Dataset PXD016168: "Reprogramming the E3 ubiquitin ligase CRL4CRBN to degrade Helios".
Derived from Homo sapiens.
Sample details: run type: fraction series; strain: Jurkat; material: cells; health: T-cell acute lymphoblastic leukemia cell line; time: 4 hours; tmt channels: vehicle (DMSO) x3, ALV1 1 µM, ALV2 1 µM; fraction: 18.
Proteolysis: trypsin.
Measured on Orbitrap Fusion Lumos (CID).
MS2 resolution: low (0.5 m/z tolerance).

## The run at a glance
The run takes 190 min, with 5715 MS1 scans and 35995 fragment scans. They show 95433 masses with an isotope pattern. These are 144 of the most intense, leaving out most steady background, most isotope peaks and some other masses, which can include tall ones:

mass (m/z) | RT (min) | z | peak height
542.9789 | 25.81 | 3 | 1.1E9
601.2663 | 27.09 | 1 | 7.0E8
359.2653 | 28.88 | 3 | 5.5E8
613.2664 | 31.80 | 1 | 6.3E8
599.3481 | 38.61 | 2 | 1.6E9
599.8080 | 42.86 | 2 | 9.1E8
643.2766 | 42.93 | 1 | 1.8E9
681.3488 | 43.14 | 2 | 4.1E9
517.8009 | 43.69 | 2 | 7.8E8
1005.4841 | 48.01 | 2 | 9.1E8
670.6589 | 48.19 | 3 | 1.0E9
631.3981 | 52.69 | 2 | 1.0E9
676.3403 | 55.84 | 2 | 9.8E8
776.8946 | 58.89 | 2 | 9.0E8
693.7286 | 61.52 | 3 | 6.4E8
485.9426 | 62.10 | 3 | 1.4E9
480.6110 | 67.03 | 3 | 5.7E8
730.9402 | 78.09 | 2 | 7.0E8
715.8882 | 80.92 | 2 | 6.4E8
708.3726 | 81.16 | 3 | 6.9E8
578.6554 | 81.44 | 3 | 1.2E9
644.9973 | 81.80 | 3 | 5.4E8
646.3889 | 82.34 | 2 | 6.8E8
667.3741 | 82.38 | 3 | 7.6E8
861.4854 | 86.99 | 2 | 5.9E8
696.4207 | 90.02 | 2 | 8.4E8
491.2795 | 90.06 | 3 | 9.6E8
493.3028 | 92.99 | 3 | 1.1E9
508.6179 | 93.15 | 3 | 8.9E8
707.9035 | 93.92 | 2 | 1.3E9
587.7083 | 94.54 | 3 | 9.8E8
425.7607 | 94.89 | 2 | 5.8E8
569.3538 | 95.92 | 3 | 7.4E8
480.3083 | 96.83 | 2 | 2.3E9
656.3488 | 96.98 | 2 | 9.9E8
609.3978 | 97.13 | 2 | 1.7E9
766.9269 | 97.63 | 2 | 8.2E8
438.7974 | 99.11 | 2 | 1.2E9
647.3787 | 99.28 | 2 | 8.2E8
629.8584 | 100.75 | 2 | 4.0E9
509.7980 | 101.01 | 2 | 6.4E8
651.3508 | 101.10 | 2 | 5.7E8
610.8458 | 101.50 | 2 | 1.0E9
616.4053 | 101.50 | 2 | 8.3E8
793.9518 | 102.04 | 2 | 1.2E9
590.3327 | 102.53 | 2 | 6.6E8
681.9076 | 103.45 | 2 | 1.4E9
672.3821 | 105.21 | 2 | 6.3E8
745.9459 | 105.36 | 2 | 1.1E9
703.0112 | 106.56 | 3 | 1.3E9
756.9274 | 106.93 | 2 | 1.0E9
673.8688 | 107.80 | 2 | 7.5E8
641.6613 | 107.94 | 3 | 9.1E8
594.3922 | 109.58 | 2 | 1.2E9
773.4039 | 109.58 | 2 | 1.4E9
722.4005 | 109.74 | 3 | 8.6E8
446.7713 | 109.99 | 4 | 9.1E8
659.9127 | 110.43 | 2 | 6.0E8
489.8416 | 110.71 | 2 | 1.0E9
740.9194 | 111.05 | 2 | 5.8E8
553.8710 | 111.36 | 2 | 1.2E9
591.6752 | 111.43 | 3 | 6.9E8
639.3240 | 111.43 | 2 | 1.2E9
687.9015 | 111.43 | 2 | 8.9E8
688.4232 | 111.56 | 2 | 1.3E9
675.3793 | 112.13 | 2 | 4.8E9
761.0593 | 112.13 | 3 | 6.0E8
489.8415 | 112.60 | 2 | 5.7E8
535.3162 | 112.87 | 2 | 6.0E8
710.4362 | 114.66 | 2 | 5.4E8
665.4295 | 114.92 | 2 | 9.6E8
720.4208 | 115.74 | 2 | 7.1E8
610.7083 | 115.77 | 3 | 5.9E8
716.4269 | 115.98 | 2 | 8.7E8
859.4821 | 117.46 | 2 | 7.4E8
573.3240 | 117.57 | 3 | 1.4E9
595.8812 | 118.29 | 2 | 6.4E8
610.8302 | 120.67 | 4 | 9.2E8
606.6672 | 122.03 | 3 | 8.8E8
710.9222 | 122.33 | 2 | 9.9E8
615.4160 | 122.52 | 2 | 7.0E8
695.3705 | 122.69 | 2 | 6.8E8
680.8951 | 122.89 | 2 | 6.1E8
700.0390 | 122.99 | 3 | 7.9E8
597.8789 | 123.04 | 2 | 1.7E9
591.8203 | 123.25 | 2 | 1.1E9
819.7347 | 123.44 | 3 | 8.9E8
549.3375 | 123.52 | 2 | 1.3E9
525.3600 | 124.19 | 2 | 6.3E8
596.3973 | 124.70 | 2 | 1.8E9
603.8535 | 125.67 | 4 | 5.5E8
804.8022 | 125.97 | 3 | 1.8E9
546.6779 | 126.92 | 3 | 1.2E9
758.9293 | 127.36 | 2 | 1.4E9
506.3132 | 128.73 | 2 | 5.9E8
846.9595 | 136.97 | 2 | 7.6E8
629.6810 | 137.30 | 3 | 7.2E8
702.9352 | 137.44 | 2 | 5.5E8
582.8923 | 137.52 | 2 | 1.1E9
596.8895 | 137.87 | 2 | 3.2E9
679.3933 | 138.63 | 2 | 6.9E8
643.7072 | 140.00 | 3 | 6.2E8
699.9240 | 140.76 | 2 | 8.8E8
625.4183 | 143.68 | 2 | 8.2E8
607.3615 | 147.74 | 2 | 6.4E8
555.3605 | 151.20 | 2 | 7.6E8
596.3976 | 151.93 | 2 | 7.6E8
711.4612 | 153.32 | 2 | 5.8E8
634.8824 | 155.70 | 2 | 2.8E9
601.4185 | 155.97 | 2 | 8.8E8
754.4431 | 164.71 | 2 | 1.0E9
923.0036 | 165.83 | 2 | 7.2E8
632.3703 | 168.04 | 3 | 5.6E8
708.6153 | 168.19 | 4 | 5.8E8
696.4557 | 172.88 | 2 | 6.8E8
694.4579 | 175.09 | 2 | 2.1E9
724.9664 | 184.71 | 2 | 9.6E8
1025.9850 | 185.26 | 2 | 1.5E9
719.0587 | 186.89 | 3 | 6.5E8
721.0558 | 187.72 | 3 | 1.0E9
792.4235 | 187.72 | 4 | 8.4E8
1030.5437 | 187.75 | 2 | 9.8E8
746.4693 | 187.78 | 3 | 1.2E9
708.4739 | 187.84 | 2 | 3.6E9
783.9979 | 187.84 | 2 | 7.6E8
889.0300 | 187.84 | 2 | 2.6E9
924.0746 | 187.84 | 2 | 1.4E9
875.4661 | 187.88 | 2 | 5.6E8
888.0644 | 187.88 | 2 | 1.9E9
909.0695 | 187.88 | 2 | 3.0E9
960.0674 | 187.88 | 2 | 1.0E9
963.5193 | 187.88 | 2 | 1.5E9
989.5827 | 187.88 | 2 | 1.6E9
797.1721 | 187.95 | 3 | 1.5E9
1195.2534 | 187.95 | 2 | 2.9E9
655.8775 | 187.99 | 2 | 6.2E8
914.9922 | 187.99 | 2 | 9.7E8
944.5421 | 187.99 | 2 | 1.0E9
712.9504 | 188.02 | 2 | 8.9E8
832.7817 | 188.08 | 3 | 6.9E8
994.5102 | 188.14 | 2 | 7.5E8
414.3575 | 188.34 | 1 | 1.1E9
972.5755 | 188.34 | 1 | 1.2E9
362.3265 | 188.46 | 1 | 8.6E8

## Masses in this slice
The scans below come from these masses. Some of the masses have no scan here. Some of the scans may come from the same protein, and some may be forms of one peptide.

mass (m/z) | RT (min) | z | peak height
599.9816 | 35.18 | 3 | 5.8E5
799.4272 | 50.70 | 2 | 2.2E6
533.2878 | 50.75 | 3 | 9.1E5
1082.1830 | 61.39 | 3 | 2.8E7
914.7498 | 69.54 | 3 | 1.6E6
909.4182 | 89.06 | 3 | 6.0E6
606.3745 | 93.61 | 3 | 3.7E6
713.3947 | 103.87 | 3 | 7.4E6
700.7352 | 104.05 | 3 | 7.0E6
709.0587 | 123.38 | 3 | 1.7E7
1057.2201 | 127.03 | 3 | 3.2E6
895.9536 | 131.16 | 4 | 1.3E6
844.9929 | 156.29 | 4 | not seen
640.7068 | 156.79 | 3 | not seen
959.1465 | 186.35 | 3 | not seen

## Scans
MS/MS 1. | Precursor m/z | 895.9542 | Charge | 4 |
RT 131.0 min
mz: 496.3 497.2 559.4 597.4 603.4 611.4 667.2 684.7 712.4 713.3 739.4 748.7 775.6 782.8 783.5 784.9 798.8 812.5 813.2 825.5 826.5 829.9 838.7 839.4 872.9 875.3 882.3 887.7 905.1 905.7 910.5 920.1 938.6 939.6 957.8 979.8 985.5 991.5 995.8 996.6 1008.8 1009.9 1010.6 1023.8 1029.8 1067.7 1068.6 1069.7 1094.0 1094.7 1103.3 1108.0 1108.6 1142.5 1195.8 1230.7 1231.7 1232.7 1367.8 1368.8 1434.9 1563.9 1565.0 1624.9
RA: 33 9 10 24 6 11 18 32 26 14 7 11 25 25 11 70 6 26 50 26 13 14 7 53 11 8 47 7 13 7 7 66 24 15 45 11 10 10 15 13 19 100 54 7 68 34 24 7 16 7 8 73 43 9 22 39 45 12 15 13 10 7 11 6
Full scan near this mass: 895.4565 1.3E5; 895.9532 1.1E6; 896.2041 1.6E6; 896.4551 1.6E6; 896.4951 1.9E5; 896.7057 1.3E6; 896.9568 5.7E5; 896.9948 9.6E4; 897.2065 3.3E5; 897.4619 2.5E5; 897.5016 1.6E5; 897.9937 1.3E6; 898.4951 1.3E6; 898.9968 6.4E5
Peak identities: 496.3 [y4] | 497.2 [y4 M+1] | 559.4 [b3] | 611.4 [y5] | 667.2 [b9++] | 684.7 [y11++] | 712.4 [y6] | 713.3 [y6 M+1] | 748.7 [b10++] | 784.9 [b18+++] | 812.5 [b11++] | 825.5 [y7] | 826.5 [y7 M+1] | 839.4 [y14++] | 887.7 [y15++] | 938.6 [y8] | 939.6 [y8 M+1] | 979.8 [y17++] | 1009.9 [b15++] | 1067.7 [y9] | 1068.6 [y9 M+1] | 1108.0 [b17++] | 1230.7 [y10] | 1367.8 [y11] | 1368.8 [y11 M+1] | 1563.9 [y13]
Peptide: (tmt)-AEETRYPQQYQPSPLPVHYELLTDGYTR - secure, 99%
From: Putative RNA-binding protein 15B (RBM15B, Q8NDT2)

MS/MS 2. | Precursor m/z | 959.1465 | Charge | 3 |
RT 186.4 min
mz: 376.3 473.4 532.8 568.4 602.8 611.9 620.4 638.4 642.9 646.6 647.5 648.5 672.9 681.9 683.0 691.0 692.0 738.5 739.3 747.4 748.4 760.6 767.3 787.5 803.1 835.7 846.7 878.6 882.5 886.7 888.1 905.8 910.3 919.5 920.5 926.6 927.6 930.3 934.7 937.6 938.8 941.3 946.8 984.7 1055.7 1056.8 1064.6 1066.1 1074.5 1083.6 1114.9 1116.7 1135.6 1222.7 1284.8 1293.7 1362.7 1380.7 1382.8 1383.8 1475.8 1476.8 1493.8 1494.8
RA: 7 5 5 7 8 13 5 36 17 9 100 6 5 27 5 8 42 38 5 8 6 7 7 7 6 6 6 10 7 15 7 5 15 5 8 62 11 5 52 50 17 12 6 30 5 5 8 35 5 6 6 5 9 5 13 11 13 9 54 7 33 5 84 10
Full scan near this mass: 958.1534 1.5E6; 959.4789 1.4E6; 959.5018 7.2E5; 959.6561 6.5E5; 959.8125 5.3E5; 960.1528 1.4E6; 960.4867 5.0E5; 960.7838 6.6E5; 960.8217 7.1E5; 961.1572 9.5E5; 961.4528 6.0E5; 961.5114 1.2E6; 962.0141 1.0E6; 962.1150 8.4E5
Peak identities: 376.3 [y1] | 611.9 [b9++] | 642.9 [y11-H3PO4++] | 646.6 [b3] | 647.5 [y4] | 648.5 [y4 M+1] | 681.9 [b11-H2O++] | 691.0 [b11++] | 692.0 [y11++] | 738.5 [b12-H2O++] | 760.6 [y5] | 846.7 [b14++] | 878.6 [b5] | 886.7 [y7-H3PO4] | 888.1 [b15-H2O++] | 926.6 [prec-H3PO4+++] | 927.6 [y6] | 937.6 [b16-H2O++] | 984.7 [y7] | 1064.6 [b7] | 1066.1 [b19-H3PO4++] | 1083.6 [y8] | 1135.6 [b8] | 1222.7 [b9] | 1284.8 [y11-H3PO4] | 1293.7 [b10] | 1362.7 [b11-H2O] | 1380.7 [b11] | 1382.8 [y11] | 1383.8 [y11 M+1] | 1475.8 [b12-H2O] | 1476.8 [b12-H2O M+1] | 1493.8 [b12] | 1494.8 [b12 M+1]
Peptide: (tmt)-WETTMGEASASIPTTVGS(ph)LPSSK(tmt) - probable, 95%
From: Hamartin (TSC1, Q92574)

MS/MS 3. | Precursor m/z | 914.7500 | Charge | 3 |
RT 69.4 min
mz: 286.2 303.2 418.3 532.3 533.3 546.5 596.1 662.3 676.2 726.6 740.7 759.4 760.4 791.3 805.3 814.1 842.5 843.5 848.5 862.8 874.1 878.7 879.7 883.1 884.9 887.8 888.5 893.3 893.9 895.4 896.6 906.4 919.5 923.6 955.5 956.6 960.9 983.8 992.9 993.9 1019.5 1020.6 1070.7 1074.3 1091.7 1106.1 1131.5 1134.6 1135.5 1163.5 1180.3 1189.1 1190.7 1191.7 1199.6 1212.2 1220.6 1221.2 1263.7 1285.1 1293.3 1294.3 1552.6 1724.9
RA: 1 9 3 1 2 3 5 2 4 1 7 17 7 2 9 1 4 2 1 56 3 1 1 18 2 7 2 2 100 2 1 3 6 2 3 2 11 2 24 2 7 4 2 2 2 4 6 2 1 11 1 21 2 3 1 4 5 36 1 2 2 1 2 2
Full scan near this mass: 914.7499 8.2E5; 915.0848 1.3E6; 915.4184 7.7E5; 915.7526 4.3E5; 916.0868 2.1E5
Peak identities: 303.2 [y2] | 418.3 [y3] | 533.3 [y4] | 546.5 [b8++] | 596.1 [b9++] | 662.3 [y5] | 676.2 [b10++] | 759.4 [y6] | 805.3 [b12++] | 862.8 [b13++] | 888.5 [y7-H2O] | 906.4 [y7] | 923.6 [b6] | 992.9 [b15++] | 1019.5 [y8] | 1134.6 [y9] | 1135.5 [y9 M+1] | 1163.5 [b18++] | 1190.7 [b9] | 1220.6 [b19++] | 1552.6 [y12]
Peptide: (tmt)-GRPYGYPAVC(cam)EEDLM(ox)PEDDQR - secure, 99%
From: Putative RNA-binding protein 15B (RBM15B, Q8NDT2)

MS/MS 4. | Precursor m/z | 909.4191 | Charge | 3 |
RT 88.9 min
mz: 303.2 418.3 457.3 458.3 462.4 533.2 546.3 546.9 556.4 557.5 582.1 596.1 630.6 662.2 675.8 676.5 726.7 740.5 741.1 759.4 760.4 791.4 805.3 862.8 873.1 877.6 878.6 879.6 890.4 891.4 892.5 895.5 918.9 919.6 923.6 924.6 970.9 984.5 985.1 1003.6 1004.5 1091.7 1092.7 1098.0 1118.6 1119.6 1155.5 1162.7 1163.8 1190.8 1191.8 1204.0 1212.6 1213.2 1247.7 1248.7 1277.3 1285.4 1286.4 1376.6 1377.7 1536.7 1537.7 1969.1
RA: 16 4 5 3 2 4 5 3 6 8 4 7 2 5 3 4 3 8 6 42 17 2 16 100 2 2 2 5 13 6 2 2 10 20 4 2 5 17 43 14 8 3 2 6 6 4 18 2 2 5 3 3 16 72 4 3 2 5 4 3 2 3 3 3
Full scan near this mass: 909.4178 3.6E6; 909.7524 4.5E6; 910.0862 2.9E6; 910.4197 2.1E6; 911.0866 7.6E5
Relative to scan 3, the neutral mass is about 15.99 Da lighter. Shared peaks include that scan's b9++, b12++, b13++, y2, y3, y4, y5 and y6. Moved by the same mass, divided by the ion's charge: that scan's b19++ to 1212.6, y7 to 890.4, y8 to 1003.6, y9 to 1118.6, y12 to 1536.7.
Peak identities: 303.2 [y2] | 418.3 [y3] | 462.4 [b6++] | 533.2 [y4] | 596.1 [b9++] | 662.2 [y5] | 740.5 [b11++] | 759.4 [y6] | 760.4 [y6 M+1] | 805.3 [b12++] | 862.8 [b13++] | 890.4 [y7] | 891.4 [y7 M+1] | 918.9 [b14++] | 923.6 [b6] | 924.6 [b6 M+1] | 1003.6 [y8] | 1004.5 [y8 M+1] | 1091.7 [b8] | 1092.7 [b8 M+1] | 1118.6 [y9] | 1119.6 [y9 M+1] | 1190.8 [b9] | 1191.8 [b9 M+1] | 1212.6 [b19++] | 1247.7 [y10] | 1248.7 [y10 M+1] | 1376.6 [y11] | 1377.7 [y11 M+1] | 1536.7 [y12] | 1537.7 [y12 M+1]
Peptide: (tmt)-GRPYGYPAVC(cam)EEDLMPEDDQR - secure, 99%
From: Putative RNA-binding protein 15B (RBM15B, Q8NDT2)

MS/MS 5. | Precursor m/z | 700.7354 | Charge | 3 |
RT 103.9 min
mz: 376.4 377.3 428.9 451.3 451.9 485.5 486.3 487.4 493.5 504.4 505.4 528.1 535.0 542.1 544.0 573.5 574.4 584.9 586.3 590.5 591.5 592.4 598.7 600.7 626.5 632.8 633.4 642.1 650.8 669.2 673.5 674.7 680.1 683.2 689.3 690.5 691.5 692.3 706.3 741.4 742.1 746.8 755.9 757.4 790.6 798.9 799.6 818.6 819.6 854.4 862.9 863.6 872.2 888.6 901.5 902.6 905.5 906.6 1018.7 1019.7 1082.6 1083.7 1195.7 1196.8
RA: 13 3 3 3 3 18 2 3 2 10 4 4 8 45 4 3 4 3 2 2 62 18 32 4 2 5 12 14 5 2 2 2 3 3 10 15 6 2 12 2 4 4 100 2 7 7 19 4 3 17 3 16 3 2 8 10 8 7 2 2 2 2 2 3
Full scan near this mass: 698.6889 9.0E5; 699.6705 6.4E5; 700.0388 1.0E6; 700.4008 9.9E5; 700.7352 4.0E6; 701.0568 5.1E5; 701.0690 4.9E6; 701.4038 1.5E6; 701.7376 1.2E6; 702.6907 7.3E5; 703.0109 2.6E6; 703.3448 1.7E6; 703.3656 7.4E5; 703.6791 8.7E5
Peak identities: 376.4 [y1] | 377.3 [y1 M+1] | 485.5 [b6++] | 487.4 [y2-NH3] | 504.4 [y2] | 505.4 [y2 M+1] | 542.1 [b7++] | 573.5 [y3-H2O] | 574.4 [y3-NH3] | 591.5 [y3] | 592.4 [y3 M+1] | 598.7 [b8++] | 626.5 [b3] | 642.1 [b9++] | 690.5 [y4] | 691.5 [y4 M+1] | 706.3 [b10++] | 798.9 [b12++] | 818.6 [y5] | 888.6 [y6-NH3] | 905.5 [y6] | 1018.7 [y7] | 1195.7 [b8]
Peptide: (tmt)-VC(cam)HTELLLSQVSQK(tmt) - secure, 99%
From: Hamartin (TSC1, Q92574)

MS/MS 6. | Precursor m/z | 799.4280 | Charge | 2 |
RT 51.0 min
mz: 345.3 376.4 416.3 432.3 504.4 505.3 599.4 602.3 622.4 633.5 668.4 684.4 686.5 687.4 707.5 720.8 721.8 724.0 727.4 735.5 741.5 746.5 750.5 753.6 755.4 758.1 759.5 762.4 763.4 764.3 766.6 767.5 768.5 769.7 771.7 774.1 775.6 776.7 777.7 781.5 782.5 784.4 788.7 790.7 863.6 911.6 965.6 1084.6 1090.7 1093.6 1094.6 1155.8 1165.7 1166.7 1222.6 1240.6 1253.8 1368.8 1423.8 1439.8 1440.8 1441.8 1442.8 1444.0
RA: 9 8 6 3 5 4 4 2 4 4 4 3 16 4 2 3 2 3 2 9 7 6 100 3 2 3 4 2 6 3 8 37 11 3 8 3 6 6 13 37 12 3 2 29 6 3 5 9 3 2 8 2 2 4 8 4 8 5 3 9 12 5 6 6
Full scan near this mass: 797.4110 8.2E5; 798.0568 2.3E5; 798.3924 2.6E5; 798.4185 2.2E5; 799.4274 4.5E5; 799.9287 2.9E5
Peak identities: 345.3 [b1] | 376.4 [y1] | 504.4 [y2] | 622.4 [b3] | 633.5 [y3] | 707.5 [a4] | 735.5 [b4] | 762.4 [y4] | 790.7 [prec-H2O++] | 863.6 [y5] | 965.6 [b6] | 1090.7 [y7] | 1094.6 [b7] | 1222.6 [b8] | 1253.8 [y8]
Peptide: (tmt)-DYNLTEEQK(tmt) - secure, 99%
From: Protein archease (ZBTB8OS, Q8IWT0)

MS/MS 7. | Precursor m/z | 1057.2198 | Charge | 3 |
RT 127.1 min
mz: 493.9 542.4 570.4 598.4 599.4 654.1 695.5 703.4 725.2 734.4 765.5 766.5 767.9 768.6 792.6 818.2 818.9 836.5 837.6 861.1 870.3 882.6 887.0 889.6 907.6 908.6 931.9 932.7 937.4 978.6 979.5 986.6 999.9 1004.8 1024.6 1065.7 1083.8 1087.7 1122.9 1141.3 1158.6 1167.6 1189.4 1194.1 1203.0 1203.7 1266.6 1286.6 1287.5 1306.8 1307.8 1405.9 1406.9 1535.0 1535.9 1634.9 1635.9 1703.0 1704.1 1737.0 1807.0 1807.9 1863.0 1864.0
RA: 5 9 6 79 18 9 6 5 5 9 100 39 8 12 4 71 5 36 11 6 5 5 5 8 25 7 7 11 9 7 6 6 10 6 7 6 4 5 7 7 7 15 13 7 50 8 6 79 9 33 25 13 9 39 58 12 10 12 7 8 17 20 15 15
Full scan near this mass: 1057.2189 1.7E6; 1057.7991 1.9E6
Peak identities: 493.9 [b8++] | 542.4 [b9++] | 570.4 [a4] | 598.4 [b4] | 599.4 [b4 M+1] | 654.1 [y11++] | 695.5 [b5] | 765.5 [y4] | 766.5 [y4 M+1] | 767.9 [b14++] | 792.6 [b6] | 818.2 [y14++] | 836.5 [y5] | 837.6 [y5 M+1] | 882.6 [y15++] | 889.6 [b7] | 907.6 [y6] | 908.6 [y6 M+1] | 978.6 [y7] | 986.6 [b8] | 1083.8 [b9] | 1189.4 [y22++] | 1203.0 [b24++] | 1286.6 [y24++] | 1306.8 [y11] | 1307.8 [y11 M+1] | 1405.9 [b13] | 1406.9 [b13 M+1] | 1535.0 [b14] | 1634.9 [y14] | 1635.9 [y14 M+1] | 1703.0 [b16] | 1704.1 [b16 M+1] | 1863.0 [b17] | 1864.0 [b17 M+1]
Peptide: (tmt)-ASPLPPPPPPPGAEPAC(cam)PGSSAAAPEYK(tmt) as its M+1 isotope - secure, 99%
From: Putative RNA-binding protein 15B (RBM15B, Q8NDT2)

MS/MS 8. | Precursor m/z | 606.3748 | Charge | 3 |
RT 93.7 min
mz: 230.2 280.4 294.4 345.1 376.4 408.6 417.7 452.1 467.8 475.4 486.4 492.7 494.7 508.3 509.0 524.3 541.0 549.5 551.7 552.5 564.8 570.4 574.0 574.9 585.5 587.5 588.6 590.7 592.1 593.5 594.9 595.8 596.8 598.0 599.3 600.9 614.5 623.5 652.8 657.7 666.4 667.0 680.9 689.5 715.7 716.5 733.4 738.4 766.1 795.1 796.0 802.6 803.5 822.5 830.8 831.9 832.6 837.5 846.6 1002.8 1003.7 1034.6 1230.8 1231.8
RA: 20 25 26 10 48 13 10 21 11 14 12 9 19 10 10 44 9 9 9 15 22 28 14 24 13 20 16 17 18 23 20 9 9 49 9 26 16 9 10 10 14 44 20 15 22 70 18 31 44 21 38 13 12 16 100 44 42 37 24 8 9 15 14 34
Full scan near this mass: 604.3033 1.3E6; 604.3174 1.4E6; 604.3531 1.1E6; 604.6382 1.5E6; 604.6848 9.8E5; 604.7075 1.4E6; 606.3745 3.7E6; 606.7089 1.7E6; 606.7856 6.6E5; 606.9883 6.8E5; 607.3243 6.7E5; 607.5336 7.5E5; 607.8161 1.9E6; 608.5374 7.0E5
Peak identities: 294.4 [b1++] | 452.1 [b4++] | 486.4 [y4] | 508.3 [b5++] | 551.7 [b6++] | 587.5 [b1] | 593.5 [b7-H2O++] | 614.5 [y5] | 666.4 [b8++ or b2-H2O] | 802.6 [y7] | 822.5 [b11++] | 1002.8 [y9] | 1230.8 [y11]
Peptide: (tmt)-K(tmt)PMSLSTQVVLR - secure, 99%
From: SNF-related serine/threonine-protein kinase (SNRK, Q9NRH2)

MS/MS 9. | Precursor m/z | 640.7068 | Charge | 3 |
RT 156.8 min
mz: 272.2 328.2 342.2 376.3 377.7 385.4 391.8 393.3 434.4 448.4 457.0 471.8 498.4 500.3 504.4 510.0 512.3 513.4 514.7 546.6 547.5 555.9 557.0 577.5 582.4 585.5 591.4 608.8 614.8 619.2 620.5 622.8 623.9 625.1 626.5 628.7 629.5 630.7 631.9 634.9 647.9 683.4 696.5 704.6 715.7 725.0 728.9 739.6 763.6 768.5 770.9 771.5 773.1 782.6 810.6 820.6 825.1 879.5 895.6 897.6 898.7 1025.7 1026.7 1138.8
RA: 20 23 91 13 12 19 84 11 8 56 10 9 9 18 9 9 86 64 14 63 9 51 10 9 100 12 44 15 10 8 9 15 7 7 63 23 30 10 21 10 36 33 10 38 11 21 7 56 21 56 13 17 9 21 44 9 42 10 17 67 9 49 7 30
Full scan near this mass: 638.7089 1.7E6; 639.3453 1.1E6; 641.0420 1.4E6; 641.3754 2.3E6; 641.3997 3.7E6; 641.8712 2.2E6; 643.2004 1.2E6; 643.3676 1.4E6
Peak identities: 272.2 [y2] | 342.2 [b4++] | 385.4 [y3] | 391.8 [b5++] | 448.4 [b6++] | 512.3 [b7++] | 555.9 [b8++] | 582.4 [b9-H2O++] | 591.4 [b9++] | 626.5 [y5] | 634.9 [prec-H2O+++] | 647.9 [b10++] | 683.4 [b4] | 704.6 [b11++] | 739.6 [y6] | 768.5 [b12++] | 782.6 [b5] | 810.6 [y7] | 825.1 [b13++] | 895.6 [b6] | 897.6 [y8] | 898.7 [y8 M+1] | 1025.7 [y9] | 1026.7 [y9 M+1] | 1138.8 [y10]
Peptide: (tmt)-C(cam)GVHVLQSALLQLPR - secure, 99%
From: Nucleolar protein 9 (NOP9, Q86U38)

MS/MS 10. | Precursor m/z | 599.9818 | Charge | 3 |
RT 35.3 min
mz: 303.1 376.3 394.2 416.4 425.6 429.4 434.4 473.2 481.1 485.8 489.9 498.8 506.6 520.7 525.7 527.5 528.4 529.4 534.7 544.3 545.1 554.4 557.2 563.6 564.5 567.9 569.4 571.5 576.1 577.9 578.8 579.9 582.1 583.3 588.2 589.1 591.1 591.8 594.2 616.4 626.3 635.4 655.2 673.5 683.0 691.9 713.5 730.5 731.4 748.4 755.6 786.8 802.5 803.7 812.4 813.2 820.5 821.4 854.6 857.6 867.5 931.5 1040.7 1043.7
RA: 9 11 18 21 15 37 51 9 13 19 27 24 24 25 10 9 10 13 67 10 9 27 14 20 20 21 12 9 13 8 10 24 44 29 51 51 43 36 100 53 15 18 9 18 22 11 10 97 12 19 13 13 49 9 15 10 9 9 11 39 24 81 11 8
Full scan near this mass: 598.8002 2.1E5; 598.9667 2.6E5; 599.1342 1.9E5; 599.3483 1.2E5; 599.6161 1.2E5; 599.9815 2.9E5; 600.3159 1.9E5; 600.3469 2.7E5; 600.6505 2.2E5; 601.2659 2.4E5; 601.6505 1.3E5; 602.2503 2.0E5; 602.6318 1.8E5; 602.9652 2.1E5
Peak identities: 303.1 [y2] | 416.4 [y3] | 429.4 [a2] | 434.4 [y7++] | 498.8 [y8++] | 529.4 [y4] | 534.7 [b7++] | 544.3 [b3] | 563.6 [y9++] | 591.8 [b8++] | 594.2 [prec-H2O+++] | 616.4 [y5] | 635.4 [b9++] | 673.5 [b4] | 683.0 [b10-H2O++] | 691.9 [b10++] | 713.5 [y6-NH3] | 730.5 [y6] | 731.4 [y6 M+1] | 748.4 [b11++] | 802.5 [b5] | 803.7 [b5 M+1] | 867.5 [y7] | 931.5 [b6]
Peptide: (tmt)-NLSEEEHNSIIQR - secure, 99%
From: SNF-related serine/threonine-protein kinase (SNRK, Q9NRH2)

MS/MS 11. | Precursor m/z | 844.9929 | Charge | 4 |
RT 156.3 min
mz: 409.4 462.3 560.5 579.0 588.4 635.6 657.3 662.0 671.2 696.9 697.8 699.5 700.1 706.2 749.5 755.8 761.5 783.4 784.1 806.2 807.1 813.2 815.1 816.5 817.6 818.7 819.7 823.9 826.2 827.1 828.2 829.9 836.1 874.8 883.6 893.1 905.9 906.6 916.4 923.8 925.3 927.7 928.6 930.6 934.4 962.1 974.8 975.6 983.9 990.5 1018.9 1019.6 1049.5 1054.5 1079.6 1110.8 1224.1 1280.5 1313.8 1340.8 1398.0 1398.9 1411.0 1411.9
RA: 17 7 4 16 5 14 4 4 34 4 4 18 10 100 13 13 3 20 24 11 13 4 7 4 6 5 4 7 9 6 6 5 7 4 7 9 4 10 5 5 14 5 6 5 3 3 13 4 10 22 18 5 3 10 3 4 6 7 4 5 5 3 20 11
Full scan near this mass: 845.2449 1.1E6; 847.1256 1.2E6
Peak identities: 409.4 [b3++] | 579.0 [b6++] | 588.4 [y6] | 635.6 [b7++] | 671.2 [b8++] | 699.5 [b9++] | 706.2 [y12++] | 755.8 [y13++] | 783.4 [b11++] | 806.2 [y14++] | 817.6 [b3] | 883.6 [b13++] | 927.7 [y7-H2O] | 928.6 [y7-NH3] | 930.6 [b4] | 974.8 [b15-H2O++] | 983.9 [b15++] | 990.5 [y18++ or b23-H2O+++] | 1018.9 [y19++] | 1054.5 [y20++] | 1110.8 [y21++] | 1280.5 [y24++] | 1313.8 [y11] | 1340.8 [b8] | 1398.0 [b9] | 1398.9 [b9 M+1] | 1411.0 [y12] | 1411.9 [y12 M+1]
Peptide: (tmt)-K(tmt)DDLPELAGPALSTVPPASLK(tmt)PTASGR as its M+1 isotope - secure, 99%
From: SNF-related serine/threonine-protein kinase (SNRK, Q9NRH2)

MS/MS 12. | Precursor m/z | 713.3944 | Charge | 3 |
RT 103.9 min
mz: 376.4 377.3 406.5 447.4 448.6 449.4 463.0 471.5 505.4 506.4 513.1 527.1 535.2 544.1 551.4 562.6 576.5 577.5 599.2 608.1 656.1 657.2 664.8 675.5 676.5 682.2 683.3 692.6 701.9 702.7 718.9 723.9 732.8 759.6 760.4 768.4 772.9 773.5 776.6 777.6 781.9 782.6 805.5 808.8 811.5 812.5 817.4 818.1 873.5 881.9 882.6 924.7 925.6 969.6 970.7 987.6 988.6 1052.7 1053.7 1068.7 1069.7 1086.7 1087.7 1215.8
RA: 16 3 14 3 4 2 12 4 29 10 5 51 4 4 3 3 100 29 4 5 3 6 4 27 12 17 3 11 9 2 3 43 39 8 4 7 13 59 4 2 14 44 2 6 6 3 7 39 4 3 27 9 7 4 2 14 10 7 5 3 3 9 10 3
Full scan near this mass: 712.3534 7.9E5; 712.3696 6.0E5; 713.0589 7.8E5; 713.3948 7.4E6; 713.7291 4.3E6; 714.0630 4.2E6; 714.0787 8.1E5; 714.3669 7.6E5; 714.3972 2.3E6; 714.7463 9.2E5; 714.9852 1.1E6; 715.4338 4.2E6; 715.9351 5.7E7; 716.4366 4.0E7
Peak identities: 376.4 [y1] | 377.3 [y1 M+1] | 406.5 [b5++] | 463.0 [b6++] | 505.4 [y2] | 506.4 [y2 M+1] | 527.1 [b7++] | 544.1 [y9++] | 551.4 [b3] | 576.5 [y3 or b8++] | 675.5 [y4] | 676.5 [y4 M+1] | 682.2 [b11++] | 732.8 [b12++] | 759.6 [y5-NH3] | 760.4 [y5-NH3 M+1] | 772.9 [b13-H2O++] | 776.6 [y5] | 777.6 [y5 M+1] | 781.9 [b13++] | 811.5 [b5] | 812.5 [b5 M+1] | 924.7 [b6] | 969.6 [y8-H2O] | 970.7 [y8-H2O M+1] | 987.6 [y8] | 988.6 [y8 M+1] | 1052.7 [b7] | 1053.7 [b7 M+1] | 1068.7 [y9-H2O] | 1086.7 [y9]
Peptide: (tmt)-AHLMEIQVN(-nh3)GGTVAEK(tmt) - uncertain, 60% or another sequence or form - uncertain, 40%
From: Large ribosomal subunit protein uL3 (RPL3, P39023), if the peptide is right

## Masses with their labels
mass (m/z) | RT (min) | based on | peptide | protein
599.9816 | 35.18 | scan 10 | (tmt)-NLSEEEHNSIIQR | SNRK
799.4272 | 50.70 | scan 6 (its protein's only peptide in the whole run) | (tmt)-DYNLTEEQK(tmt) | ZBTB8OS (rests on one peptide)
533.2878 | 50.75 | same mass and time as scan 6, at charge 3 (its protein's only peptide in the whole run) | (tmt)-DYNLTEEQK(tmt) | ZBTB8OS (rests on one peptide)
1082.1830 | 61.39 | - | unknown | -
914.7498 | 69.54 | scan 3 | (tmt)-GRPYGYPAVC(cam)EEDLM(ox)PEDDQR | RBM15B
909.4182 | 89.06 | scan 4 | (tmt)-GRPYGYPAVC(cam)EEDLMPEDDQR | RBM15B
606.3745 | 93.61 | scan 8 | (tmt)-K(tmt)PMSLSTQVVLR | SNRK
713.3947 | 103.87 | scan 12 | (tmt)-AHLMEIQVN(-nh3)GGTVAEK(tmt) (uncertain) | RPL3, if the peptide is right
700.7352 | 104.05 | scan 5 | (tmt)-VC(cam)HTELLLSQVSQK(tmt) | TSC1
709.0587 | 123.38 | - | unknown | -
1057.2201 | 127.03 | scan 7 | (tmt)-ASPLPPPPPPPGAEPAC(cam)PGSSAAAPEYK(tmt) as its M+1 isotope | RBM15B
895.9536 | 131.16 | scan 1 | (tmt)-AEETRYPQQYQPSPLPVHYELLTDGYTR | RBM15B
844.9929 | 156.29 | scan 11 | (tmt)-K(tmt)DDLPELAGPALSTVPPASLK(tmt)PTASGR as its M+1 isotope | SNRK
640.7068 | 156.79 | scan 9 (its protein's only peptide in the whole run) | (tmt)-C(cam)GVHVLQSALLQLPR | NOP9 (rests on one peptide)
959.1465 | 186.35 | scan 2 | (tmt)-WETTMGEASASIPTTVGS(ph)LPSSK(tmt) | TSC1

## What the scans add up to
- Scans 1, 3, 4 and 7: 3 peptides of Putative RNA-binding protein 15B (RBM15B, Q8NDT2). These scans cover residues 112-139, 314-334 and 492-519 of its 890 residues.
- Scans 2 and 5: 2 peptides of Hamartin (TSC1, Q92574). These scans cover residues 821-834 and 1063-1085 of its 1164 residues.
- Scans 8, 10 and 11: 3 peptides of SNF-related serine/threonine-protein kinase (SNRK, Q9NRH2). These scans cover residues 289-301, 413-439 and 457-468 of its 765 residues.